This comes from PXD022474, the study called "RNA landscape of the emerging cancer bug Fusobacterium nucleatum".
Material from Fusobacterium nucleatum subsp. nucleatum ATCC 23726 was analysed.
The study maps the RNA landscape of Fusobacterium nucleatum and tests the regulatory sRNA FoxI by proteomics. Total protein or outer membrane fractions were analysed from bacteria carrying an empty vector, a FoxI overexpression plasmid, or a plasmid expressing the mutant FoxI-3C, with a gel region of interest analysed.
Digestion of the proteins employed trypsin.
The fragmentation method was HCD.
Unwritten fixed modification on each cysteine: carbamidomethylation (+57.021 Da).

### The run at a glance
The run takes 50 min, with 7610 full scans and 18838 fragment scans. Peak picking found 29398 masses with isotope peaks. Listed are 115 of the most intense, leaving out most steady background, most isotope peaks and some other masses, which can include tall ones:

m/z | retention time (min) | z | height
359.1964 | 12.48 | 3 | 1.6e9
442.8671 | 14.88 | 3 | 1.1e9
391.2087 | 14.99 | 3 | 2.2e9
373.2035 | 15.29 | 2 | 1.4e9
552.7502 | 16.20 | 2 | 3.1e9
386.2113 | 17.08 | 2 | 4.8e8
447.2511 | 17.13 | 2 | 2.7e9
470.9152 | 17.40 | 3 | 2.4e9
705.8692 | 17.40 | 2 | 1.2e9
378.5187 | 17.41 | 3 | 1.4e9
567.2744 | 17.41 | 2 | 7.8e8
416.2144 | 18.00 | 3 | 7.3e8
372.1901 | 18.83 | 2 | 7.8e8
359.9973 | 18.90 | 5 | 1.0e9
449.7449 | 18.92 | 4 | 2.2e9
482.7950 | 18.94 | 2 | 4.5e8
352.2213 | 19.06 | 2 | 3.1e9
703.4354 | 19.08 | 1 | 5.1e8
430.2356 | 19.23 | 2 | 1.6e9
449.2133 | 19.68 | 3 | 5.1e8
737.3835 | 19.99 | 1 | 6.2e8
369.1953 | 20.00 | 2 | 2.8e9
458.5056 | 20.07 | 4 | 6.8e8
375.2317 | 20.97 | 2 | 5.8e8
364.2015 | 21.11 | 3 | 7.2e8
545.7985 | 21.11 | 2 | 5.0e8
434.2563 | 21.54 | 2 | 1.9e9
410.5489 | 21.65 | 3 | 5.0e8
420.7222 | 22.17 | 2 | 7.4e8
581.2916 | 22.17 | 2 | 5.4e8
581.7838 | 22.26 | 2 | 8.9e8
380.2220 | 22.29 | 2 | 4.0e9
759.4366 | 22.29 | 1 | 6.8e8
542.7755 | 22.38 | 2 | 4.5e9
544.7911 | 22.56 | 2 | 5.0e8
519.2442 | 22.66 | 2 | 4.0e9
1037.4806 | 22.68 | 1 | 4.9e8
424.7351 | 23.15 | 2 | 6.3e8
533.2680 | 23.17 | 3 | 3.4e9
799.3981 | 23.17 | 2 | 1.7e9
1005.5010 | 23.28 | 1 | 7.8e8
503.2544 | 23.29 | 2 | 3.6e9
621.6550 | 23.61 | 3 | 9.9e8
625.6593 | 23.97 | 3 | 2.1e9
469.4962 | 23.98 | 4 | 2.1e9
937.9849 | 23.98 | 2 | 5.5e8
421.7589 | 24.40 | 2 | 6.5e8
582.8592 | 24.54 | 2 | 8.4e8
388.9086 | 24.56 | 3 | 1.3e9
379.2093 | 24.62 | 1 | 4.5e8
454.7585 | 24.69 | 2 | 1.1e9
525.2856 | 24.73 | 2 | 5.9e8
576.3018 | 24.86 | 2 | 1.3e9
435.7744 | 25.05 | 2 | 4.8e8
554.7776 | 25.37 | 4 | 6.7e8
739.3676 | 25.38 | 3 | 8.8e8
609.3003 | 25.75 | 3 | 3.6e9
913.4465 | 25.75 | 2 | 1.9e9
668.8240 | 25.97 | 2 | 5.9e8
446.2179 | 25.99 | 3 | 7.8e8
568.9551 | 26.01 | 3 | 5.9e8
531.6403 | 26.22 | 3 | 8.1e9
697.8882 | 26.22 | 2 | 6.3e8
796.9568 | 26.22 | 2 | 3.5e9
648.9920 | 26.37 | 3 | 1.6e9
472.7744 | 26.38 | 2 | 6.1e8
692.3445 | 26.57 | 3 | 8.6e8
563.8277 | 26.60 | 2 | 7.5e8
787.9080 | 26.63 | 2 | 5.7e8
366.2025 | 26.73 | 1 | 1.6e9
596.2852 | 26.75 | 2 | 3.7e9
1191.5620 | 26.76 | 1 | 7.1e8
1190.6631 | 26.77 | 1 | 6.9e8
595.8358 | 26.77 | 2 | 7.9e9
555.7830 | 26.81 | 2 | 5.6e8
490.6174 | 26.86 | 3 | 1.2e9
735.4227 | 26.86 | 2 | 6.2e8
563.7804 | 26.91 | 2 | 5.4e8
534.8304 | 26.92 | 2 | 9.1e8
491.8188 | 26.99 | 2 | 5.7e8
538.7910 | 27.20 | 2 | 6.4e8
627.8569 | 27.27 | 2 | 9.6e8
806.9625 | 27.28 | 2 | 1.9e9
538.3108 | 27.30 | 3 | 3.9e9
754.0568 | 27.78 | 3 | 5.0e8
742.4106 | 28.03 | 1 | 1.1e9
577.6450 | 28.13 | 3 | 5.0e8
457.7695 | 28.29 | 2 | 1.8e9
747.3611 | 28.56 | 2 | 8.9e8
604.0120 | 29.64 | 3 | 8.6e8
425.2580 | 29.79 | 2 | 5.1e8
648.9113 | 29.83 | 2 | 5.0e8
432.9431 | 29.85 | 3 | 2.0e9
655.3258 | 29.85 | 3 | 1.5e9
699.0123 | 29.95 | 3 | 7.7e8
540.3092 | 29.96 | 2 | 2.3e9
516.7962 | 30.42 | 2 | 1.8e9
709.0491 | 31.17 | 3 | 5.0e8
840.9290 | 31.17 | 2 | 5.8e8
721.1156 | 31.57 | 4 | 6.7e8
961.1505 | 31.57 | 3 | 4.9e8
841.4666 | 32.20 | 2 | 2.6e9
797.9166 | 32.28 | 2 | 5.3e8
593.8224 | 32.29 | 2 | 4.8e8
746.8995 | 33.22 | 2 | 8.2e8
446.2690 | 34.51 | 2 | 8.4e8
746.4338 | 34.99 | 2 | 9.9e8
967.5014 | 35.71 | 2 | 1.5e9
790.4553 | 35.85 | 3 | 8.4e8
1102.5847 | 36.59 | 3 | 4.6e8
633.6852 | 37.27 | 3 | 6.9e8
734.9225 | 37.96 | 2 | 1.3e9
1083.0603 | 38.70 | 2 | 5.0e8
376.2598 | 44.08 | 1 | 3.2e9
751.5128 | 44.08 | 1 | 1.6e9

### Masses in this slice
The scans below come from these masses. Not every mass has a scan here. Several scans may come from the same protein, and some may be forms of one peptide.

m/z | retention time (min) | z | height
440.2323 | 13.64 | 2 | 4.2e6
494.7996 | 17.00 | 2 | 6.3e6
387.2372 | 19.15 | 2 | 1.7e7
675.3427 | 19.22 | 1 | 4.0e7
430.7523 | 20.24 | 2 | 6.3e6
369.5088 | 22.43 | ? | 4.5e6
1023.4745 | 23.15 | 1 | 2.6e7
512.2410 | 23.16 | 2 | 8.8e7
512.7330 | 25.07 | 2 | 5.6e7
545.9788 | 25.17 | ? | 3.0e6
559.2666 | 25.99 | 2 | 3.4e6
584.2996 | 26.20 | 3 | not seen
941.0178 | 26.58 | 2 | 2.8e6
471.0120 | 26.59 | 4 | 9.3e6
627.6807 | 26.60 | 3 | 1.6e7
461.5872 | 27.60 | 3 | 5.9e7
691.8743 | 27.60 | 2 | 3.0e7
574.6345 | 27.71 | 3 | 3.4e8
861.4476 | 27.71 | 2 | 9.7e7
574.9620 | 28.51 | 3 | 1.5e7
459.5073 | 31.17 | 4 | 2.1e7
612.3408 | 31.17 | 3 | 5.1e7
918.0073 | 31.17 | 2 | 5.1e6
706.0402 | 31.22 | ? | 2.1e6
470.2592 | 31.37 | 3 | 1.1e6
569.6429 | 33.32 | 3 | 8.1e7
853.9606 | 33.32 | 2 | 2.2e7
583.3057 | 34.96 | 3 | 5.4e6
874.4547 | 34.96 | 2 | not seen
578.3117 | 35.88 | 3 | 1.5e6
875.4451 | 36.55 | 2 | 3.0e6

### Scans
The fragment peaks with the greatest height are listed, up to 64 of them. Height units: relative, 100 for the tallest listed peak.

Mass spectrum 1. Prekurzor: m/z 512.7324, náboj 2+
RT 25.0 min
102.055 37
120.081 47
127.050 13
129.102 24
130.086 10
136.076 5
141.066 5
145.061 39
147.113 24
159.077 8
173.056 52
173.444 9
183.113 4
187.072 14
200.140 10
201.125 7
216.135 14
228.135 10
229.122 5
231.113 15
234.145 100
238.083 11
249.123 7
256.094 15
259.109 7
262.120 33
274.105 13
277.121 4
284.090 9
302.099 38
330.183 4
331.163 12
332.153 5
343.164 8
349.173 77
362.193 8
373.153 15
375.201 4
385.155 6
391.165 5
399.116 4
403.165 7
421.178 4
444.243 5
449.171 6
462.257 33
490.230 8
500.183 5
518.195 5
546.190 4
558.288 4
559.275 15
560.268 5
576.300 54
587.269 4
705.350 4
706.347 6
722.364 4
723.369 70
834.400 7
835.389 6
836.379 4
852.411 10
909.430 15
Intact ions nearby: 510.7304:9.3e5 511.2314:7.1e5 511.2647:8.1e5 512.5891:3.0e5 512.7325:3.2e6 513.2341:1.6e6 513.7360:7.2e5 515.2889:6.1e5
Assignments: y1 147.11, y2 234.15, y3 349.17, y4 462.26, y5 576.30, y6 723.37, y6^2 362.19, y7 852.41, y8 909.43, b2 173.06, b3 302.10, b4 449.17, y1-18 129.10, y1-17 130.09, y2-18 216.14, y3-18 331.16, y4-18 444.24, y5-18 558.29, y5-17 559.28, y6-17 706.35, y7-18 834.40, y7-17 835.39, b3-18 284.09, a2 145.06, a3 274.11, internal-GE-28 159.08, internal-GE 187.07, internal-NI-28 200.14, internal-NI 228.14, internal-EF-28 249.12, internal-EF-18 259.11, internal-FN 262.12, internal-EF 277.12, internal-NID 343.16, internal-EFN-18 373.15, internal-FNI 375.20, internal-EFN 391.17, internal-FNID 490.23, immonium E 102.06, immonium F 120.08
Possible identities:
#1 N[Deamidated]GEFNIDSK (confident)
From: DegT/DnrJ/EryC1/StrS aminotransferase family protein (HMPREF0397_1958, D5RFH3)

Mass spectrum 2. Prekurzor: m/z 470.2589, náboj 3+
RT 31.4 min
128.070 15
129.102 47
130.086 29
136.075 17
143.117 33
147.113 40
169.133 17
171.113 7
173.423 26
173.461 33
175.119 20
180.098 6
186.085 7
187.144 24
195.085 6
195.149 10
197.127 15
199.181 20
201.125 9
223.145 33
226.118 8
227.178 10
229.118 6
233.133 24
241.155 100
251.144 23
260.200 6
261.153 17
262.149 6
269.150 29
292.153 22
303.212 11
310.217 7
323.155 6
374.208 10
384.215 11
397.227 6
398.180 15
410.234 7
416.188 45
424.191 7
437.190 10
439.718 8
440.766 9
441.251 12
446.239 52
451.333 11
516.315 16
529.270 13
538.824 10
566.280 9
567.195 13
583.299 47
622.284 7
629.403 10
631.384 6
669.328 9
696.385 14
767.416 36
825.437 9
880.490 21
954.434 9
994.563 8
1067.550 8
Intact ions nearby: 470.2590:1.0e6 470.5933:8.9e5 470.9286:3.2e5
Assignments: y1 147.11, y2 261.15, y4 446.24, y5 583.30, y5^2 292.15, y6 696.39, y7 767.42, y7^2 384.22, y8 880.49, b2 269.15, b3 416.19, b4 529.27, y1-18 129.10, y1-17 130.09, b2-18 251.14, b3-18 398.18, a1 128.07, a2 241.16, internal-LL-28 199.18, internal-LL 227.18, internal-HGQN 437.19
Possible identities:
#1 [Delta:H(2)C(2)]-ELM[Oxidation]LLALHGQNK (fairly confident)
From: DegT/DnrJ/EryC1/StrS aminotransferase family protein (HMPREF0397_1958, D5RFH3)

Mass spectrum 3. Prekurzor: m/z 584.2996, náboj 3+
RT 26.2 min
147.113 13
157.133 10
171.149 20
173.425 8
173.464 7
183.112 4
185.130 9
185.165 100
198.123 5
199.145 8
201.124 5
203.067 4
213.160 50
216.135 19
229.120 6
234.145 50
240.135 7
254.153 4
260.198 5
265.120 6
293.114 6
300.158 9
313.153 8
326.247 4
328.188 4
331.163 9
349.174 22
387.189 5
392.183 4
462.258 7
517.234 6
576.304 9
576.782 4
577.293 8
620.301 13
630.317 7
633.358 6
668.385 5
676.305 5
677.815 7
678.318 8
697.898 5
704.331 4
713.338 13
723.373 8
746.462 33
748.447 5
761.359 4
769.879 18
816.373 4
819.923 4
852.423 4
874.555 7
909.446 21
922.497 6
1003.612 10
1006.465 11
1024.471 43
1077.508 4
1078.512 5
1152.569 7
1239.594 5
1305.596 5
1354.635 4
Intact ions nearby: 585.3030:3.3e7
Compared with scan 1, the neutral mass is about 726.43 Da heavier. The peaks in common include scan 1's y1, y2, y3, y4, y5, y6, y7 and y8.
Assignments: y1 147.11, y2 234.15, y3 349.17, y4 462.26, y5 576.30, y6 723.37, y7 852.42, y8 909.45, y9 1024.47, y10 1152.57, y10^2 576.78, y11 1239.59, y11^2 620.30, y12 1354.64, y12^2 677.82, y13^2 713.34, y14^2 769.88, b2 213.16, b3 326.25, y2-18 216.14, y3-18 331.16, y9-18 1006.47, y13-18^2 704.33, y14-17^2 761.36, a2 185.17, internal-LA-28 157.13, internal-LA 185.13, internal-ID-28 201.12, internal-DS 203.07, internal-ID 229.12, internal-LAD 300.16, internal-LADS 387.19, y12^2 isotope 678.32
Possible identities:
#1 IVLADSKN[Deamidated]GEFNIDSK (confident)
From: DegT/DnrJ/EryC1/StrS aminotransferase family protein (HMPREF0397_1958, D5RFH3)

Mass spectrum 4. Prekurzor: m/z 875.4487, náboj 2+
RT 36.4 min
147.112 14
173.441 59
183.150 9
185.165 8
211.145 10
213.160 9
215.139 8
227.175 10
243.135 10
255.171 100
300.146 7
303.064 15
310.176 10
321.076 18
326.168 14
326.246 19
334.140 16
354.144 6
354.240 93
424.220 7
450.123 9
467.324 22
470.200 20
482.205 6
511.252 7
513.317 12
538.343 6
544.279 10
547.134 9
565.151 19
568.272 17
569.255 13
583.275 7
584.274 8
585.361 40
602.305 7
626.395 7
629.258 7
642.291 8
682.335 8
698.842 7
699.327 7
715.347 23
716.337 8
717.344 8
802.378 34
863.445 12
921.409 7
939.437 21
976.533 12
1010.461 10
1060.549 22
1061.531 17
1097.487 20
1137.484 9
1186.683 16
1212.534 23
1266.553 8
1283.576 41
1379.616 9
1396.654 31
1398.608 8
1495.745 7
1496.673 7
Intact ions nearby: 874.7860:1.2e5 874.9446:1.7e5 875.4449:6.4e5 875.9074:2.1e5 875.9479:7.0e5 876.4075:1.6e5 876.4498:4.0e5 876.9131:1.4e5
Assignments: y1 147.11, y2 310.18, y3 424.22, y4 511.25, y5 568.27, y6 715.35, y7 802.38, y8 939.44, y9 1010.46, y10 1097.49, y11 1212.53, y12 1283.58, y12^2 642.29, y13 1396.65, y14 1495.75, b2 255.17, b3 354.24, b4 467.32, y8-18 921.41, y12-17 1266.55, y13-17 1379.62, a2 227.18, a3 326.25, internal-LV-28 185.17, internal-LV 213.16
Possible identities:
#1 [Formyl]-ILVLADSAHSFGSNYK (fairly confident)
From: DegT/DnrJ/EryC1/StrS aminotransferase family protein (HMPREF0397_1958, D5RFH3)

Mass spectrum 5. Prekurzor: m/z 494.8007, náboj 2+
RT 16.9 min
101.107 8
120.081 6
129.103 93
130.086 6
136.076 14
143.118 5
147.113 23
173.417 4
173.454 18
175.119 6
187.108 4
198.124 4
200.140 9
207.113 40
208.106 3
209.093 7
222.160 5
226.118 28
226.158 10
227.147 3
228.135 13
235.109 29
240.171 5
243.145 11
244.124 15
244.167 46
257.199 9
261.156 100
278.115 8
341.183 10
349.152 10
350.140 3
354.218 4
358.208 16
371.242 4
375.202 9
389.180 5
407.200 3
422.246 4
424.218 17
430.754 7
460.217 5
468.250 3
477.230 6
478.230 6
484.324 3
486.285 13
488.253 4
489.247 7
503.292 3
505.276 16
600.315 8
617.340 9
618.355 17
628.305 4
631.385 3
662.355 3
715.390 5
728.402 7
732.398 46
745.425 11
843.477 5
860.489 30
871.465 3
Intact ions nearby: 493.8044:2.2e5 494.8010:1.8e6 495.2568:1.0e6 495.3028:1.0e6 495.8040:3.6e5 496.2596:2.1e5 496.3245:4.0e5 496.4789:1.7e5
Assignments: y1 147.11, y2 244.17, y3 358.21, y4 505.28, y5 618.36, y6 732.40, y7 860.49, y7^2 430.75, b2 257.20, b3 371.24, b4 484.32, b5 631.39, b6 745.43, y1-18 129.10, y1-17 130.09, y3-17 341.18, y4-17 488.25, y6-17 715.39, y7-17 843.48, y7-17^2 422.25, b2-17 240.17, b3-17 354.22, b6-17 728.40, a1 101.11, precursor-17^2 486.29, internal-NIF 375.20, internal-NIFN 489.25, immonium F 120.08
Possible identities:
#1 KKNIFNPK (confident)
From: DegT/DnrJ/EryC1/StrS aminotransferase family protein (HMPREF0397_1958, D5RFH3)

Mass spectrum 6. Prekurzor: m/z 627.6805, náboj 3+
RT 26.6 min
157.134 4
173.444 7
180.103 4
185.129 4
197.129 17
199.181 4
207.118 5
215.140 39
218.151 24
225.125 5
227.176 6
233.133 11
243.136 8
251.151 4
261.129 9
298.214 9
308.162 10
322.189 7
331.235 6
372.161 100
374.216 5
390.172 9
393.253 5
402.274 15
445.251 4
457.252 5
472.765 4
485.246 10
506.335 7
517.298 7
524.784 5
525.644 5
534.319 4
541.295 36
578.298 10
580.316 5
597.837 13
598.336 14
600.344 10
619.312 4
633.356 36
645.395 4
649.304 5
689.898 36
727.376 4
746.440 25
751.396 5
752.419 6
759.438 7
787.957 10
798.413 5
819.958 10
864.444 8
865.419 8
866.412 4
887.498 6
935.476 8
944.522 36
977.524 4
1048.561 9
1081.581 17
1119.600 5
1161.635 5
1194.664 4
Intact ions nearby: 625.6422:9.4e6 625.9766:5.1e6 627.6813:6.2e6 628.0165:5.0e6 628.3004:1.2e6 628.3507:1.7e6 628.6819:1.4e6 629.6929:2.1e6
Assignments: y2 218.15, y3 331.24, y4 402.27, y5 517.30, y6 645.40, y7 759.44, y8 887.50, y9 944.52, y9^2 472.77, y10 1081.58, y10^2 541.30, y11 1194.66, y11^2 597.84, y12^2 633.36, y13^2 689.90, y14^2 746.44, y15^2 819.96, b2 243.14, b3 390.17, y15-64^2 787.96, b2-18 225.13, b3-18 372.16, b4-18 485.25, b5-18 598.34, a2 215.14, internal-LA-28 157.13, internal-LA 185.13, internal-LL-28 199.18, internal-LL 227.18, internal-LM[Oxidation]-28 233.13, internal-LH 251.15, internal-LM[Oxidation] 261.13, internal-LLA 298.21, internal-ALH 322.19, internal-M[Oxidation]LLA 445.25
Possible identities:
#1 ELM[Oxidation]LLALHGQNKDALAK (confident)
From: DegT/DnrJ/EryC1/StrS aminotransferase family protein (HMPREF0397_1958, D5RFH3)

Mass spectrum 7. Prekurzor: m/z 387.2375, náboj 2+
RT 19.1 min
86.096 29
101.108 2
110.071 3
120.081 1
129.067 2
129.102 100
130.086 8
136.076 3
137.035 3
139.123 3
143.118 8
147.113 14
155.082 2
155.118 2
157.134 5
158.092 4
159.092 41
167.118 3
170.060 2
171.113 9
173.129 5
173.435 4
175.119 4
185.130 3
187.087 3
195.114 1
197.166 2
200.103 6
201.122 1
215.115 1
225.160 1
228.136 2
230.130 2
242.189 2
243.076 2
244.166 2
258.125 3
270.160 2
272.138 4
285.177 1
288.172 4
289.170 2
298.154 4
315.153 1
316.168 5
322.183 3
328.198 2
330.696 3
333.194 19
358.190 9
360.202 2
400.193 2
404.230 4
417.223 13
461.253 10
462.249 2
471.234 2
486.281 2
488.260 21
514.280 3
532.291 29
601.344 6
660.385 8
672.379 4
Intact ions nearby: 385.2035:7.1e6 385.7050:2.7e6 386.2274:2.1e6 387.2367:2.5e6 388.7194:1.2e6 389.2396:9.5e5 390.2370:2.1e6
Assignments: y1 147.11, y2 333.19, y3 404.23, y4 461.25, y5 532.29, y6 660.39, y6^2 330.70, b2 242.19, y1-18 129.10, y1-17 130.09, y2-17 316.17, y6-17^2 322.18, b2-17 225.16, internal-AGA 200.10, internal-KAGA 328.20, immonium L/I 86.10, immonium K 101.11, immonium W 159.09
Possible identities:
#1 LKAGAWK (fairly confident)
From: DegT/DnrJ/EryC1/StrS aminotransferase family protein (HMPREF0397_1958, D5RFH3)

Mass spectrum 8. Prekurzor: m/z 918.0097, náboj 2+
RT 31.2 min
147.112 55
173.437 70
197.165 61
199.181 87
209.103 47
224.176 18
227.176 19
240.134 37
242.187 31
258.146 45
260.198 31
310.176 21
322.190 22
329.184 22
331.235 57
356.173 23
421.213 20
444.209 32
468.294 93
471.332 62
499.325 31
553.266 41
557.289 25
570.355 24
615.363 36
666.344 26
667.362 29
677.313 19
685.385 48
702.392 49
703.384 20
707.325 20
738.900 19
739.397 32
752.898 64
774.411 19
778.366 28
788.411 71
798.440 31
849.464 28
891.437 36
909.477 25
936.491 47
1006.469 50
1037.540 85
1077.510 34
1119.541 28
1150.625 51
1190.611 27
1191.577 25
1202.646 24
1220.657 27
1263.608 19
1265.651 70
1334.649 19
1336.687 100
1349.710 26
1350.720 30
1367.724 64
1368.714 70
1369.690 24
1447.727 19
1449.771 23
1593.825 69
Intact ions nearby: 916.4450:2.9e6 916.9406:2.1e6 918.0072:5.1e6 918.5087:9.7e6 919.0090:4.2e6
Assignments: y1 147.11, y2 260.20, y3 331.24, y4 468.29, y5 615.36, y6 702.39, y7 849.46, y8 936.49, y9 1037.54, y10 1150.63, y11 1265.65, y12 1336.69, y13 1449.77, y15 1593.83, b2 242.19, b5 499.33, b6 570.36, b7 685.39, b12 1220.66, b13 1367.72, b14^2 752.90, b15^2 788.41, b2-18 224.18, b12-18 1202.65, b13-18 1349.71, a5 471.33, precursor-17^2 909.48, internal-HA 209.10, internal-IGS-18 240.13, internal-IGS 258.15, internal-GSIA 329.18, internal-FHA 356.17, b13-18 isotope 1350.72
Possible identities:
#1 KIGSIADITSFSFHAIK (confident)
From: DegT/DnrJ/EryC1/StrS aminotransferase family protein (HMPREF0397_1958, D5RFH3)

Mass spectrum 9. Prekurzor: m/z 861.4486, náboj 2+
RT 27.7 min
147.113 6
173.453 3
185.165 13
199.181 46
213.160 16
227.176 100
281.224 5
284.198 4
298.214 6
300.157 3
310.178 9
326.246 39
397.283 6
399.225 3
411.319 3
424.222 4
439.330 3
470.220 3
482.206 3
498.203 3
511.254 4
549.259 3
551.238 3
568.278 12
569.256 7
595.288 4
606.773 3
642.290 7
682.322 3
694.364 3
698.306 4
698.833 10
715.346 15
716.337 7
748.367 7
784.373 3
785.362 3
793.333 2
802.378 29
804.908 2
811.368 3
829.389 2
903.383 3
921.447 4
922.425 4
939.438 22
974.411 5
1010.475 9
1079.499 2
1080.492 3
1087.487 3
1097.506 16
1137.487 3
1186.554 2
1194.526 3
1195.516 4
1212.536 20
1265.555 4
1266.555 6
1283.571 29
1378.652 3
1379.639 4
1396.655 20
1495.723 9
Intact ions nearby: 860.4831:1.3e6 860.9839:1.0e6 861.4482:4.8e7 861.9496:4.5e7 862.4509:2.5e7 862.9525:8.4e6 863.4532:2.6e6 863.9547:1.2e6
Against scan 4, this peptide measures about 28.00 Da lighter. Shared peaks include scan 4's y8, y9, y10, y11, y12, y12^2, y13 and y14. Shifted by that mass: scan 4's b2 to 227.18, b3 to 326.25, b4 to 439.33.
Assignments: y1 147.11, y2 310.18, y3 424.22, y4 511.25, y5 568.28, y6 715.35, y7 802.38, y8 939.44, y8^2 470.22, y9 1010.48, y10 1097.51, y10^2 549.26, y11 1212.54, y11^2 606.77, y12 1283.57, y12^2 642.29, y13 1396.66, y13^2 698.83, y14 1495.72, y14^2 748.37, y15^2 804.91, b2 227.18, b3 326.25, b4 439.33, y7-18 784.37, y10-18 1079.50, y11-18 1194.53, y11-17 1195.52, y12-18 1265.56, y12-17 1266.56, y13-18 1378.65, y13-17 1379.64, a2 199.18, internal-LV-28 185.17, internal-LV 213.16, internal-VLA 284.20, internal-LAD 300.16, internal-LVLA 397.28, internal-VLAD 399.23
Possible identities:
#1 ILVLADSAHSFGSNYK (confident)
From: DegT/DnrJ/EryC1/StrS aminotransferase family protein (HMPREF0397_1958, D5RFH3)

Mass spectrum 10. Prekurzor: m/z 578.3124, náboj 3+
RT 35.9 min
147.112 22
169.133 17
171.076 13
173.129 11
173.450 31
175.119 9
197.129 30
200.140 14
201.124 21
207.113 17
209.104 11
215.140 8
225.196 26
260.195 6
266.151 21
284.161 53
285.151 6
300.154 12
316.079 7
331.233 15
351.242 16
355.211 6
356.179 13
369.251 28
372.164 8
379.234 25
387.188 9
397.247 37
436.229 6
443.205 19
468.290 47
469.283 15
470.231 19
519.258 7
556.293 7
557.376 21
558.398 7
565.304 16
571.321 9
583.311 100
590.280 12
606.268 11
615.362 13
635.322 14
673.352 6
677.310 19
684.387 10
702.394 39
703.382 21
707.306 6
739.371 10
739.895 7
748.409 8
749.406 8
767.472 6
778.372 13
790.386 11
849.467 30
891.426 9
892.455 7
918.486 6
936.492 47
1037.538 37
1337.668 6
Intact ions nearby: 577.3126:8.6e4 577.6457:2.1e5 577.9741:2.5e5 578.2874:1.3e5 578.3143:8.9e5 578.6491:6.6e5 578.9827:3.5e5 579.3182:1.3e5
Compared with scan 8, the neutral mass is about 102.09 Da lighter. Shared peaks include scan 8's y1, y2, y3, y5, y6, y7, y8 and y9.
Assignments: y1 147.11, y2 260.20, y3 331.23, y5 615.36, y6 702.39, y7 849.47, y8 936.49, y9 1037.54, b2 197.13, b3 284.16, b4 397.25, b5 468.29, b6 583.31, y6-18 684.39, y8-18 918.49, b3-18 266.15, b4-18 379.23, b6-18 565.30, a2 169.13, a4 369.25, internal-SI-28 173.13, internal-SI 201.12, internal-HA 209.10, internal-IT 215.14, internal-IAD 300.15, internal-SIAD 387.19, internal-SFHA 443.21
Possible identities:
#1 [Delta:H(2)C(2)]-IGSIADITSFSFHAIK (fairly confident)
From: DegT/DnrJ/EryC1/StrS aminotransferase family protein (HMPREF0397_1958, D5RFH3)

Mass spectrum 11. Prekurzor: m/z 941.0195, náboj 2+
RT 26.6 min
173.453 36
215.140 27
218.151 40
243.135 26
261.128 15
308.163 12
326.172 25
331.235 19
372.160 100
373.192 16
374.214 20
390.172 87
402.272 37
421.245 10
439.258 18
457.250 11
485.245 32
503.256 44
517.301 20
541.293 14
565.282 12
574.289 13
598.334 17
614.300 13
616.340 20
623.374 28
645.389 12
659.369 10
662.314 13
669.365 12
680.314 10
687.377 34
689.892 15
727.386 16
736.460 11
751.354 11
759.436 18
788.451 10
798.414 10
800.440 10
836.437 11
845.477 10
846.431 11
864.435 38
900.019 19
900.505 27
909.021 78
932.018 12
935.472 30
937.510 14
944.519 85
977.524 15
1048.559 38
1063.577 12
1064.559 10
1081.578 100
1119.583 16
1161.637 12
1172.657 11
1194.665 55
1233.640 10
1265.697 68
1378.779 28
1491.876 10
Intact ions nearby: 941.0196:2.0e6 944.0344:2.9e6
The same neutral mass as scan 6, in a different charge state and at about the same time. The peaks in common include that scan's y5, y6, y7, y9, y10, y10^2, y11 and y13^2.
Assignments: y2 218.15, y3 331.24, y4 402.27, y5 517.30, y6 645.39, y7 759.44, y9 944.52, y10 1081.58, y10^2 541.29, y11 1194.67, y12 1265.70, y13 1378.78, y13^2 689.89, y14 1491.88, b2 243.14, b3 390.17, b4 503.26, b5 616.34, b6 687.38, b8 937.51, y10-18 1063.58, y10-17 1064.56, b3-64 326.17, b3-18 372.16, b4-64 439.26, b4-18 485.25, b5-18 598.33, b6-64 623.37, b6-18 669.37, b7-64 736.46, a2 215.14, precursor-64^2 909.02, precursor-18^2 932.02, internal-LM[Oxidation] 261.13, internal-LM[Oxidation]L 374.21
Possible identities:
#1 ELM[Oxidation]LLALHGQNKDALAK (confident)
From: DegT/DnrJ/EryC1/StrS aminotransferase family protein (HMPREF0397_1958, D5RFH3)

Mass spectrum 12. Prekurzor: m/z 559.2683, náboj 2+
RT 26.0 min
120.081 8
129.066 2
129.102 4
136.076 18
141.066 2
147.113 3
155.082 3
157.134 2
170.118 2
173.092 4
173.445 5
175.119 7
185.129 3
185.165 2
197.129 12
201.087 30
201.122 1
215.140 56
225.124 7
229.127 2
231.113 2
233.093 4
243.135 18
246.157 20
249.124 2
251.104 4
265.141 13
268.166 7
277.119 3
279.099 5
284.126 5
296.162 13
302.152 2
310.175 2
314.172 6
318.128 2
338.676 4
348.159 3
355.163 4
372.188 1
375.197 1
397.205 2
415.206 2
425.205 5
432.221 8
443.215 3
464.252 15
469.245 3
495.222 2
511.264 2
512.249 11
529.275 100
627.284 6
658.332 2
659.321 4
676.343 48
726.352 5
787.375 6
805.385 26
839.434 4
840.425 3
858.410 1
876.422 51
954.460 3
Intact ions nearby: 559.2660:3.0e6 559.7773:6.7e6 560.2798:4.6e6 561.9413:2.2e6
Assignments: y1 147.11, y2 310.18, y4 464.25, y5 627.28, y6 726.35, y7 839.43, y8 954.46, b2 279.10, y1-18 129.10, y6-17^2 355.16, a2 251.10, immonium Y 136.08
Possible identities:
#1 YDIVM[Dioxidation]PGYK (tentative)
From: DegT/DnrJ/EryC1/StrS aminotransferase family protein (HMPREF0397_1958, D5RFH3), if the peptide is right

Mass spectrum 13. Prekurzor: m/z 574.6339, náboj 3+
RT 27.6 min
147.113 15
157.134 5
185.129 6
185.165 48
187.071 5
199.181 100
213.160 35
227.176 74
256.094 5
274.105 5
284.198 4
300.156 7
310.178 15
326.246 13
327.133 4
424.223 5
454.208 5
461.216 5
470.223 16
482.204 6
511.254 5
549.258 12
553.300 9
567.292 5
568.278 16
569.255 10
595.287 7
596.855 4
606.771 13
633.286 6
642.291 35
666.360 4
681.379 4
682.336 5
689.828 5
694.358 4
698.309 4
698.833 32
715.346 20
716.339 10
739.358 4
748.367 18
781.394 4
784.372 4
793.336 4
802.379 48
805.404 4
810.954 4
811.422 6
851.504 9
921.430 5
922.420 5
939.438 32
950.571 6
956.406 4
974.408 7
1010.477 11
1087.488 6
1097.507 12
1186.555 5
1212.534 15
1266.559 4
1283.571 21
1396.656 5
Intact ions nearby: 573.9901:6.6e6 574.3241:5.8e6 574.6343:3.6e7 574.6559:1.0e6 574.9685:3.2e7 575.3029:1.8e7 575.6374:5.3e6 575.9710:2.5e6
The same neutral mass as scan 9, in a different charge state and at about the same time. Recurring here: scan 9's y10^2, y11, y11^2, y12, y12^2, y13, y13^2 and y14^2.
Assignments: y1 147.11, y2 310.18, y3 424.22, y4 511.25, y5 568.28, y6 715.35, y7 802.38, y8 939.44, y8^2 470.22, y9 1010.48, y10 1097.51, y10^2 549.26, y11 1212.53, y11^2 606.77, y12 1283.57, y12^2 642.29, y13 1396.66, y13^2 698.83, y14^2 748.37, b2 227.18, b3 326.25, y7-18 784.37, y8-18 921.43, y8-17 922.42, y8-18^2 461.22, y12-18^2 633.29, y13-18^2 689.83, y14-18^2 739.36, a2 199.18, internal-LA-28 157.13, internal-LA 185.13, internal-LV-28 185.17, internal-AD 187.07, internal-LV 213.16, internal-ADS-18 256.09, internal-ADS 274.11, internal-VLA 284.20, internal-LAD 300.16
Possible identities:
#1 ILVLADSAHSFGSNYK (confident)
From: DegT/DnrJ/EryC1/StrS aminotransferase family protein (HMPREF0397_1958, D5RFH3)

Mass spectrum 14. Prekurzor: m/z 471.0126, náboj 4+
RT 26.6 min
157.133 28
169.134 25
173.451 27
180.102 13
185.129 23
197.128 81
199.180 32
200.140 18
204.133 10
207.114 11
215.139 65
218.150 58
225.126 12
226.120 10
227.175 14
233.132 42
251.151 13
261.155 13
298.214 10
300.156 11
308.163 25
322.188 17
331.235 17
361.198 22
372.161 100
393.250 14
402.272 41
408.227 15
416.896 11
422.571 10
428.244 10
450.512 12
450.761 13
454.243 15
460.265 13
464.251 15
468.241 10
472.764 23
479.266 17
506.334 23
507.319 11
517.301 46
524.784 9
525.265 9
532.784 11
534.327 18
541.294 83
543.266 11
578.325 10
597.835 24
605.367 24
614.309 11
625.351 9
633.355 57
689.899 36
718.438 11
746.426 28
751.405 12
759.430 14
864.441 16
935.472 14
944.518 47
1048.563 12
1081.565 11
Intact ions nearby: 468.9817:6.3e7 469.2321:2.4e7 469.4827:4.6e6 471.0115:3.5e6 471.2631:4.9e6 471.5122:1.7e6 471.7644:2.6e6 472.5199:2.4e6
The same neutral mass as scan 6, in a different charge state and at about the same time. Recurring here: scan 6's y9, y9^2, y10, y10^2, y11^2, y12^2, y13^2 and y14^2.
Assignments: y2 218.15, y3 331.24, y4 402.27, y5 517.30, y7 759.43, y9 944.52, y9^2 472.76, y10 1081.57, y10^2 541.29, y10^3 361.20, y11^2 597.84, y12^2 633.36, y12^3 422.57, y13^2 689.90, y13^3 460.27, y14^2 746.43, y2-18 200.14, y9-17^2 464.25, y10-17^2 532.78, b2-18 225.13, b3-18 372.16, a2 215.14, internal-LA-28 157.13, internal-LA 185.13, internal-LL-28 199.18, internal-LL 227.18, internal-LH 251.15, internal-LLA 298.21, internal-DAL 300.16, internal-ALH 322.19
Possible identities:
#1 ELM[Oxidation]LLALHGQNKDALAK (confident)
From: DegT/DnrJ/EryC1/StrS aminotransferase family protein (HMPREF0397_1958, D5RFH3)

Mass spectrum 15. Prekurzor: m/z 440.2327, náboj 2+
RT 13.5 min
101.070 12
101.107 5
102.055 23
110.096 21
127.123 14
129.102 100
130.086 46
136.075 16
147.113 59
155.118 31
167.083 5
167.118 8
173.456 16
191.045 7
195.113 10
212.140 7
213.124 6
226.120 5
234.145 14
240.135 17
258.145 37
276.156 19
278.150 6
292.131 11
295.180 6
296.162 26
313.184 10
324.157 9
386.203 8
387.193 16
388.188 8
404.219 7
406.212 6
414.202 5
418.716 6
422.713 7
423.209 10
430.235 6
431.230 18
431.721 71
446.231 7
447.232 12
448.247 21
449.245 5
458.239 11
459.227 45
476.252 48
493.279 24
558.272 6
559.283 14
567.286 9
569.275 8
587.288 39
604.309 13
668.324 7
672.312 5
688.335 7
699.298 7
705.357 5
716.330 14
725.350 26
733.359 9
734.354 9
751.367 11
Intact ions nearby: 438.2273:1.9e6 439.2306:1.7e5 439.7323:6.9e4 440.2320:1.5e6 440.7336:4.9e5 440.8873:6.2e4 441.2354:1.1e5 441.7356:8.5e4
Assignments: y1 147.11, y2 276.16, y3 404.22, y4 567.29, y5 668.32, y6 725.35, b1 155.12, b2 212.14, b3 313.18, b4 476.25, b5 604.31, b6 733.36, y1-18 129.10, y1-17 130.09, y2-18 258.15, y3-18 386.20, y3-17 387.19, b2-17 195.11, b3-18 295.18, b3-17 296.16, b4-18 458.24, b4-17 459.23, b5-17 587.29, b6-17 716.33, a1 127.12, a6 705.36, precursor-18^2 431.23, precursor-17^2 431.72, internal-YQ 292.13, immonium Q 101.07, immonium K 101.11, immonium E 102.06, immonium Y 136.08
Possible identities:
#1 [Delta:H(2)C(2)]-KGTYQEK (fairly confident)
From: DegT/DnrJ/EryC1/StrS aminotransferase family protein (HMPREF0397_1958, D5RFH3)

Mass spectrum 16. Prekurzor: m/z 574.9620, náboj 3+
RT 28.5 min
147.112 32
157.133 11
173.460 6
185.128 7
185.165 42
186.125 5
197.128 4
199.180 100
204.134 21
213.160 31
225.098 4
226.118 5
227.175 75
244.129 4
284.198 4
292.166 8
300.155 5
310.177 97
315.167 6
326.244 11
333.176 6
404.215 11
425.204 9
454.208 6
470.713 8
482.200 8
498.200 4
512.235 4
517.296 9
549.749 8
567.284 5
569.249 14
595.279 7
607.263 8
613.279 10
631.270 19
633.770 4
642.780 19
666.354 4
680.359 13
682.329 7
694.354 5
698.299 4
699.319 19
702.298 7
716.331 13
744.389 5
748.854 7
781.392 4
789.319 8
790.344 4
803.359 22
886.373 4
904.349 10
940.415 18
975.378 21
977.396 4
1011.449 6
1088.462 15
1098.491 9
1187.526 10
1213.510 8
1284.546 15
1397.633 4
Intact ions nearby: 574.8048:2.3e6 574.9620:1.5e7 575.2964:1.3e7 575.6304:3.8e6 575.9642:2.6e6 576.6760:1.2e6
Against scan 9, the neutral mass is about 0.98 Da heavier. Recurring here: that scan's b2, b3, y1 and y2. Shifted by that mass: scan 9's y3 to 425.20, y4 to 512.24, y5 to 569.25, y6 to 716.33, y7 to 803.36.
Assignments: y1 147.11, y2 310.18, y3 425.20, y4 512.24, y5 569.25, y6 716.33, y7 803.36, y8 940.42, y8^2 470.71, y9 1011.45, y10 1098.49, y10^2 549.75, y11 1213.51, y11^2 607.26, y12 1284.55, y12^2 642.78, y13 1397.63, y13^2 699.32, y14^2 748.85, b2 227.18, b3 326.24, y2-18 292.17, y12-18^2 633.77, a2 199.18, internal-LA-28 157.13, internal-LA 185.13, internal-LV-28 185.17, internal-LV 213.16, internal-HS 225.10, internal-VLA 284.20, internal-LAD 300.16
Possible identities:
#1 ILVLADSAHSFGSN[Deamidated]YK (confident)
From: DegT/DnrJ/EryC1/StrS aminotransferase family protein (HMPREF0397_1958, D5RFH3)

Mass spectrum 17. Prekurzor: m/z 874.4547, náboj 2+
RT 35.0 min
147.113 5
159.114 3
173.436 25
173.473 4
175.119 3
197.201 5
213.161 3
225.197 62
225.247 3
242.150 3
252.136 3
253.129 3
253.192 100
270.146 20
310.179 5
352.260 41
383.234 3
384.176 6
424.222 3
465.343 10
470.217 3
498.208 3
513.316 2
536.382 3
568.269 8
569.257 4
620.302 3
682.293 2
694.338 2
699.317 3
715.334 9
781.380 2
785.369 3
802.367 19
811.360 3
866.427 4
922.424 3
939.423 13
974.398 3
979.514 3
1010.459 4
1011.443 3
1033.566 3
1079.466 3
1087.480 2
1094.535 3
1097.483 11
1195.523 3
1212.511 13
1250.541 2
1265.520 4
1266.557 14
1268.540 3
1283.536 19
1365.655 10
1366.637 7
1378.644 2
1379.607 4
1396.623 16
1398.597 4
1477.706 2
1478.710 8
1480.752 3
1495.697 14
Compared with scan 9, the neutral mass is about 26.01 Da heavier. Recurring here: scan 9's y6, y7, y8, y8^2, y9, y10, y11 and y14. Moved by the same mass: scan 9's b2 to 253.19, b3 to 352.26, b4 to 465.34.
Assignments: y1 147.11, y2 310.18, y3 424.22, y5 568.27, y6 715.33, y7 802.37, y8 939.42, y8^2 470.22, y9 1010.46, y10 1097.48, y11 1212.51, y12 1283.54, y13 1396.62, y14 1495.70, b2 253.19, b3 352.26, b4 465.34, b5 536.38, b10 1033.57, y8-17 922.42, y10-18 1079.47, y11-17 1195.52, y12-17 1266.56, y13-18 1378.64, y13-17 1379.61, y14-18 1477.71, y14-17 1478.71, a2 225.20
Possible identities:
#1 [Delta:H(2)C(2)]-ILVLADSAHSFGSNYK (fairly confident)
From: DegT/DnrJ/EryC1/StrS aminotransferase family protein (HMPREF0397_1958, D5RFH3)

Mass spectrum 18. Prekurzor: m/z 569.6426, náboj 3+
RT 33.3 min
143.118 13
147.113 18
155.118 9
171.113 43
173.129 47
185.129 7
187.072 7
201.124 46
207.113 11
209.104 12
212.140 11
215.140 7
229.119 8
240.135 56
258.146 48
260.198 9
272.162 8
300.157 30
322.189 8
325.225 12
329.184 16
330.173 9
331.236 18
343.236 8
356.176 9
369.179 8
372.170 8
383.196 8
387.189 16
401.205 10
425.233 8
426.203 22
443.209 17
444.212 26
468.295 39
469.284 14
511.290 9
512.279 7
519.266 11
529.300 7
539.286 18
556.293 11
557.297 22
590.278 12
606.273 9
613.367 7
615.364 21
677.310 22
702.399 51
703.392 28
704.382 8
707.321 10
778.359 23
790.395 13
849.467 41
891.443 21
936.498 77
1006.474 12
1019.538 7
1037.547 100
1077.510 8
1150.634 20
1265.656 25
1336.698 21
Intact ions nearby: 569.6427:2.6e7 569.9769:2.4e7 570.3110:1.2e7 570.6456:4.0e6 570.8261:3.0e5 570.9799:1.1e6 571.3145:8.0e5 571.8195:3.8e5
Against scan 10, the neutral mass is about 26.01 Da lighter. The peaks in common include scan 10's y1, y2, y3, y5, y6, y7, y8 and y9. Shifted by that mass: that scan's b2 to 171.11, b3 to 258.15, b6 to 557.30.
Assignments: y1 147.11, y2 260.20, y3 331.24, y4 468.30, y5 615.36, y6 702.40, y7 849.47, y7^2 425.23, y8 936.50, y9 1037.55, y10 1150.63, y11 1265.66, y12 1336.70, b2 171.11, b3 258.15, b6 557.30, y9-18 1019.54, b3-18 240.14, b6-18 539.29, a2 143.12, a6 529.30, internal-SI-28 173.13, internal-IA 185.13, internal-AD 187.07, internal-SI 201.12, internal-HA 209.10, internal-IT 215.14, internal-DI 229.12, internal-SIA 272.16, internal-IAD 300.16, internal-HAI 322.19, internal-GSIA 329.18, internal-FHA 356.18, internal-SFH 372.17, internal-SIAD 387.19, internal-ADIT 401.21, internal-SFHA 443.21
Possible identities:
#1 IGSIADITSFSFHAIK (confident)
From: DegT/DnrJ/EryC1/StrS aminotransferase family protein (HMPREF0397_1958, D5RFH3)

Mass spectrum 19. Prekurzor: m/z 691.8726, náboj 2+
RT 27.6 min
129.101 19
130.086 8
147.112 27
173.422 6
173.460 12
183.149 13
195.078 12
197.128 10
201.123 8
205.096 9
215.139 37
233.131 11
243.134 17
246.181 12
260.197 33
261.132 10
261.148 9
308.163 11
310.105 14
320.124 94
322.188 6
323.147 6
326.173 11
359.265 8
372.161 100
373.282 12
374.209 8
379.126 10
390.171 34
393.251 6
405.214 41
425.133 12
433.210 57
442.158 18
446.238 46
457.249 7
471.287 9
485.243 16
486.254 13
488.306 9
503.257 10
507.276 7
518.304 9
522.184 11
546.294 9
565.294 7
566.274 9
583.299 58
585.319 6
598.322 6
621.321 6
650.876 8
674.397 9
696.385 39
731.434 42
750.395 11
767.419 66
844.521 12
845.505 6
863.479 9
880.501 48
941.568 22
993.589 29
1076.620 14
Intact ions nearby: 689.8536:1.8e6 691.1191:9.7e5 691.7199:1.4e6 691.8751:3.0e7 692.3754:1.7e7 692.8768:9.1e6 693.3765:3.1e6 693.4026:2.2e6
Compared with scan 2, the neutral mass is about 26.02 Da lighter. Shared peaks include that scan's y1, y4, y5, y6, y7 and y8. Moved by the same mass: that scan's b2 to 243.13, b3 to 390.17, b4 to 503.26.
Assignments: y1 147.11, y4 446.24, y5 583.30, y6 696.39, y7 767.42, y8 880.50, y9 993.59, b2 243.13, b3 390.17, b4 503.26, y1-18 129.10, y1-17 130.09, y5-17 566.27, y7-17 750.40, y8-17 863.48, y10-64 1076.62, b3-64 326.17, b3-18 372.16, b4-18 485.24, b5-18 598.32, a2 215.14, internal-ALH 322.19, internal-HGQ 323.15
Possible identities:
#1 ELM[Oxidation]LLALHGQNK (fairly confident)
From: DegT/DnrJ/EryC1/StrS aminotransferase family protein (HMPREF0397_1958, D5RFH3)

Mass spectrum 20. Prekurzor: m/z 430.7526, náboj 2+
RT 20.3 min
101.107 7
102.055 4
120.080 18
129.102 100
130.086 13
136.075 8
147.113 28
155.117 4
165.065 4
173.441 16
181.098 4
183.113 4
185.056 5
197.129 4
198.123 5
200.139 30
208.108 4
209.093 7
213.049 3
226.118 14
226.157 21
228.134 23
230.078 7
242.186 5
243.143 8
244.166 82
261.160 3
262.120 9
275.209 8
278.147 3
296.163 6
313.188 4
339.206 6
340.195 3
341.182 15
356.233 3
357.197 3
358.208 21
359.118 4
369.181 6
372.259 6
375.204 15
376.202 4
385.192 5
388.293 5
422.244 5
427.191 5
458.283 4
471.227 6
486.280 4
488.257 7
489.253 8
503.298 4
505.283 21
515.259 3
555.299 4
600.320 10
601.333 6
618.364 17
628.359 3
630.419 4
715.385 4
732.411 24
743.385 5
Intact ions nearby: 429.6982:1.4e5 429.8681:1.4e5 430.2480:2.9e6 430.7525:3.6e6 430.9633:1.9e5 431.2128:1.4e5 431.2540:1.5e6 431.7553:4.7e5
Relative to scan 5, this peptide measures about 128.10 Da lighter. The peaks in common include scan 5's y1, y2, y3, y4, y5 and y6. Moved by the same mass: scan 5's b3 to 243.14 (b2 here), b4 to 356.23 (b3 here), b5 to 503.30 (b4 here).
Assignments: y1 147.11, y2 244.17, y3 358.21, y4 505.28, y5 618.36, y6 732.41, b2 243.14, b3 356.23, b4 503.30, y1-18 129.10, y1-17 130.09, y2-18 226.16, y3-17 341.18, y4-17 488.26, y5-17 601.33, y6-17 715.39, b2-17 226.12, b3-17 339.21, b4-17 486.28, b5-17 600.32, a1 101.11, precursor-17^2 422.24, internal-NI-28 200.14, internal-NI 228.13, internal-IF 261.16, internal-FN 262.12, internal-NIF 375.20, immonium F 120.08
Possible identities:
#1 KNIFNPK (confident)
From: DegT/DnrJ/EryC1/StrS aminotransferase family protein (HMPREF0397_1958, D5RFH3)

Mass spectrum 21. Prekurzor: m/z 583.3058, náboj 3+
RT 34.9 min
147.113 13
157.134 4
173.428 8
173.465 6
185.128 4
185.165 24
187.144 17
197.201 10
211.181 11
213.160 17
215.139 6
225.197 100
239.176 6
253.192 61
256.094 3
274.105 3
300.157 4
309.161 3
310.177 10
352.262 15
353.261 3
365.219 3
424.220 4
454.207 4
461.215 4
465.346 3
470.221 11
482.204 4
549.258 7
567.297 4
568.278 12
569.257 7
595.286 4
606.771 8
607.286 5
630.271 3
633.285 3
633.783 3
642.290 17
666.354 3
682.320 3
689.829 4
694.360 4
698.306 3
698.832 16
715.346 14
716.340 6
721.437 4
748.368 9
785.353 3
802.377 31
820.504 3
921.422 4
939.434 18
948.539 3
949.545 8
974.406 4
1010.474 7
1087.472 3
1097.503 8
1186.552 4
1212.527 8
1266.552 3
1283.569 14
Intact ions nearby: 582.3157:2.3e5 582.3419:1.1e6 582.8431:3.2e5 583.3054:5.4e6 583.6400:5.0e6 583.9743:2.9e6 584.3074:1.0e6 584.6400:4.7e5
The same neutral mass as scan 17, at another charge and at about the same time. Shared peaks include scan 17's y5, y6, y7, y8, y8^2, y9, y10 and y11.
Assignments: y1 147.11, y2 310.18, y3 424.22, y5 568.28, y6 715.35, y7 802.38, y8 939.43, y8^2 470.22, y9 1010.47, y10 1097.50, y10^2 549.26, y11 1212.53, y11^2 606.77, y12 1283.57, y12^2 642.29, y13^2 698.83, y14^2 748.37, b2 253.19, b3 352.26, b4 465.35, y7-17 785.35, y8-18 921.42, y8-18^2 461.22, y12-17 1266.55, y12-18^2 633.29, y12-17^2 633.78, y13-18^2 689.83, a2 225.20, internal-LA-28 157.13, internal-LA 185.13, internal-LV-28 185.17, internal-LV 213.16, internal-ADS-18 256.09, internal-ADS 274.11, internal-LAD 300.16
Possible identities:
#1 [Delta:H(2)C(2)]-ILVLADSAHSFGSNYK (leaning)
From: DegT/DnrJ/EryC1/StrS aminotransferase family protein (HMPREF0397_1958, D5RFH3), if the peptide is right

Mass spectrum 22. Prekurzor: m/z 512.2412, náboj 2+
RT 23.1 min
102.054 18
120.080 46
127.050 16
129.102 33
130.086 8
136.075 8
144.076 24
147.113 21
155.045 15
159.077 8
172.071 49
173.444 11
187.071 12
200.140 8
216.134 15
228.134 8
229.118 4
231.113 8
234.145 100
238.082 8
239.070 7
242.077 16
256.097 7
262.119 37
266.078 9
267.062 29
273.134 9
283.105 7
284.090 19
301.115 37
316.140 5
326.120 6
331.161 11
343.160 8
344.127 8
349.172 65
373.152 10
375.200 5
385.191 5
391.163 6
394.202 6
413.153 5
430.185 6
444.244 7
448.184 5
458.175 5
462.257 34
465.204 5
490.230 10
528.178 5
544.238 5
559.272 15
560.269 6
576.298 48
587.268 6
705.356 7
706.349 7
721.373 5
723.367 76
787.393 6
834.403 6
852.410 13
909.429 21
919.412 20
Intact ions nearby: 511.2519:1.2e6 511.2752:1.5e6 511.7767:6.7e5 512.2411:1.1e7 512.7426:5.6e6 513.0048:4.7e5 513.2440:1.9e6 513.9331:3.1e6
Relative to scan 1, the neutral mass is about 0.98 Da lighter. Recurring here: scan 1's y1, y2, y3, y4, y5, y6, y7 and y8. Shifted by that mass: scan 1's b2 to 172.07, b3 to 301.12, b4 to 448.18.
Assignments: y1 147.11, y2 234.15, y3 349.17, y4 462.26, y5 576.30, y6 723.37, y7 852.41, y8 909.43, b2 172.07, b3 301.12, b4 448.18, y1-18 129.10, y1-17 130.09, y2-18 216.13, y3-18 331.16, y4-18 444.24, y5-17 559.27, y6-18 705.36, y7-18 834.40, b2-17 155.05, b3-18 283.11, b3-17 284.09, a2 144.08, internal-GE-28 159.08, internal-GE 187.07, internal-NI-28 200.14, internal-NI 228.13, internal-ID 229.12, internal-FN 262.12, internal-NID 343.16, internal-EFN-18 373.15, internal-FNI 375.20, internal-EFN 391.16, internal-FNID 490.23, immonium E 102.05, immonium F 120.08
Possible identities:
#1 NGEFNIDSK (confident)
From: DegT/DnrJ/EryC1/StrS aminotransferase family protein (HMPREF0397_1958, D5RFH3)

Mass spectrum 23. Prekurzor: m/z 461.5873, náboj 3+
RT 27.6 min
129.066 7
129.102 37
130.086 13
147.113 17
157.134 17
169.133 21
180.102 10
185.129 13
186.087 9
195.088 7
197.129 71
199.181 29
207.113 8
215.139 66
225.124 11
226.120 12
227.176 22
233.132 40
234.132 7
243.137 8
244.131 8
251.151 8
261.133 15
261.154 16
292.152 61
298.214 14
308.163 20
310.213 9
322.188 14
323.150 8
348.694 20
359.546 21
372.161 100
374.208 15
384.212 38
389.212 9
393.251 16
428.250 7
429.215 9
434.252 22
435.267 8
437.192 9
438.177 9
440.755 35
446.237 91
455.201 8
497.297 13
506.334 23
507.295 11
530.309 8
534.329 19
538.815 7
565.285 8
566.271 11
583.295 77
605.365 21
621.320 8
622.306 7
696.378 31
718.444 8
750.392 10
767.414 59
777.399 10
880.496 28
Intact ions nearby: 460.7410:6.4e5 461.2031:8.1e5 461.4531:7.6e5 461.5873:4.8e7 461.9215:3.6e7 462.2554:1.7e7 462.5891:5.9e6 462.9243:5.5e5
The same neutral mass as scan 19, at another charge and at about the same time. Recurring here: scan 19's b2, y1, y4, y5, y6, y7 and y8.
Assignments: y1 147.11, y2 261.15, y3 389.21, y4 446.24, y5 583.30, y5^2 292.15, y6 696.38, y6^2 348.69, y7 767.41, y7^2 384.21, y8 880.50, y8^2 440.76, y9^2 497.30, b2 243.14, y1-18 129.10, y1-17 130.09, y2-17 244.13, y4-17 429.22, y5-17 566.27, y7-17 750.39, b2-18 225.12, b3-18 372.16, a2 215.14, internal-LA-28 157.13, internal-LA 185.13, internal-GQ 186.09, internal-HG 195.09, internal-LL-28 199.18, internal-LL 227.18, internal-LH 251.15, internal-LLA 298.21, internal-ALH 322.19, internal-LM[Oxidation]L 374.21, internal-HGQN 437.19
Possible identities:
#1 ELM[Oxidation]LLALHGQNK (confident)
From: DegT/DnrJ/EryC1/StrS aminotransferase family protein (HMPREF0397_1958, D5RFH3)

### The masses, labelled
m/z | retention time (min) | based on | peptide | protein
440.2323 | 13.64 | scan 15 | [Delta:H(2)C(2)]-KGTYQEK | DegT/DnrJ/EryC1/StrS aminotransferase family protein (D5RFH3)
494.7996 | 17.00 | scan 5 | KKNIFNPK | DegT/DnrJ/EryC1/StrS aminotransferase family protein (D5RFH3)
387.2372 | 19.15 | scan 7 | LKAGAWK | DegT/DnrJ/EryC1/StrS aminotransferase family protein (D5RFH3)
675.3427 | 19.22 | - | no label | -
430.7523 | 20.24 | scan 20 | KNIFNPK | DegT/DnrJ/EryC1/StrS aminotransferase family protein (D5RFH3)
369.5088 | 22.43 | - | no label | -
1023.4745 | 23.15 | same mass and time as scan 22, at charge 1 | NGEFNIDSK | DegT/DnrJ/EryC1/StrS aminotransferase family protein (D5RFH3)
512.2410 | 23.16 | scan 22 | NGEFNIDSK | DegT/DnrJ/EryC1/StrS aminotransferase family protein (D5RFH3)
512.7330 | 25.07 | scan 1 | N[Deamidated]GEFNIDSK | DegT/DnrJ/EryC1/StrS aminotransferase family protein (D5RFH3)
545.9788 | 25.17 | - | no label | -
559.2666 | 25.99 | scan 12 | YDIVM[Dioxidation]PGYK (only a guess) | DegT/DnrJ/EryC1/StrS aminotransferase family protein (D5RFH3), if the peptide is right
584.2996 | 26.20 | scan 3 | IVLADSKN[Deamidated]GEFNIDSK | DegT/DnrJ/EryC1/StrS aminotransferase family protein (D5RFH3)
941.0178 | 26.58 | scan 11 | ELM[Oxidation]LLALHGQNKDALAK | DegT/DnrJ/EryC1/StrS aminotransferase family protein (D5RFH3)
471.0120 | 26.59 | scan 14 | ELM[Oxidation]LLALHGQNKDALAK | DegT/DnrJ/EryC1/StrS aminotransferase family protein (D5RFH3)
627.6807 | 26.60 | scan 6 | ELM[Oxidation]LLALHGQNKDALAK | DegT/DnrJ/EryC1/StrS aminotransferase family protein (D5RFH3)
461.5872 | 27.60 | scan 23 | ELM[Oxidation]LLALHGQNK | DegT/DnrJ/EryC1/StrS aminotransferase family protein (D5RFH3)
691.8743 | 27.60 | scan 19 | ELM[Oxidation]LLALHGQNK | DegT/DnrJ/EryC1/StrS aminotransferase family protein (D5RFH3)
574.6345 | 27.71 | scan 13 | ILVLADSAHSFGSNYK | DegT/DnrJ/EryC1/StrS aminotransferase family protein (D5RFH3)
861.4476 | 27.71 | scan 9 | ILVLADSAHSFGSNYK | DegT/DnrJ/EryC1/StrS aminotransferase family protein (D5RFH3)
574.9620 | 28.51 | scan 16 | ILVLADSAHSFGSN[Deamidated]YK | DegT/DnrJ/EryC1/StrS aminotransferase family protein (D5RFH3)
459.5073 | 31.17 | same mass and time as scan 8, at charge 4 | KIGSIADITSFSFHAIK | DegT/DnrJ/EryC1/StrS aminotransferase family protein (D5RFH3)
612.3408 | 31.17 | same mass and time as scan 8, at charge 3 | KIGSIADITSFSFHAIK | DegT/DnrJ/EryC1/StrS aminotransferase family protein (D5RFH3)
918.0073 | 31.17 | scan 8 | KIGSIADITSFSFHAIK | DegT/DnrJ/EryC1/StrS aminotransferase family protein (D5RFH3)
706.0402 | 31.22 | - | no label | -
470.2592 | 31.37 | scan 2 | [Delta:H(2)C(2)]-ELM[Oxidation]LLALHGQNK | DegT/DnrJ/EryC1/StrS aminotransferase family protein (D5RFH3)
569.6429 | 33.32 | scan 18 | IGSIADITSFSFHAIK | DegT/DnrJ/EryC1/StrS aminotransferase family protein (D5RFH3)
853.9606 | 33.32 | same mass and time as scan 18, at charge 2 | IGSIADITSFSFHAIK | DegT/DnrJ/EryC1/StrS aminotransferase family protein (D5RFH3)
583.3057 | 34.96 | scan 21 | [Delta:H(2)C(2)]-ILVLADSAHSFGSNYK (uncertain) | DegT/DnrJ/EryC1/StrS aminotransferase family protein (D5RFH3), if the peptide is right
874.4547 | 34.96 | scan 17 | [Delta:H(2)C(2)]-ILVLADSAHSFGSNYK | DegT/DnrJ/EryC1/StrS aminotransferase family protein (D5RFH3)
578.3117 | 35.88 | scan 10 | [Delta:H(2)C(2)]-IGSIADITSFSFHAIK | DegT/DnrJ/EryC1/StrS aminotransferase family protein (D5RFH3)
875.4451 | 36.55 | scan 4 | [Formyl]-ILVLADSAHSFGSNYK | DegT/DnrJ/EryC1/StrS aminotransferase family protein (D5RFH3)

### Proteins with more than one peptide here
- Scans 1, 2, 3, 4, 5, 6, 7, 8, 9, 10, 11, 13, 14, 15, 16, 17, 18, 19, 20, 22 and 23: 11 peptides of DegT/DnrJ/EryC1/StrS aminotransferase family protein (HMPREF0397_1958, D5RFH3). These scans cover residues 104-119, 154-168, 172-187, 190-206 and 232-255 of its 409 residues. Scans 12 and 21 may belong here too.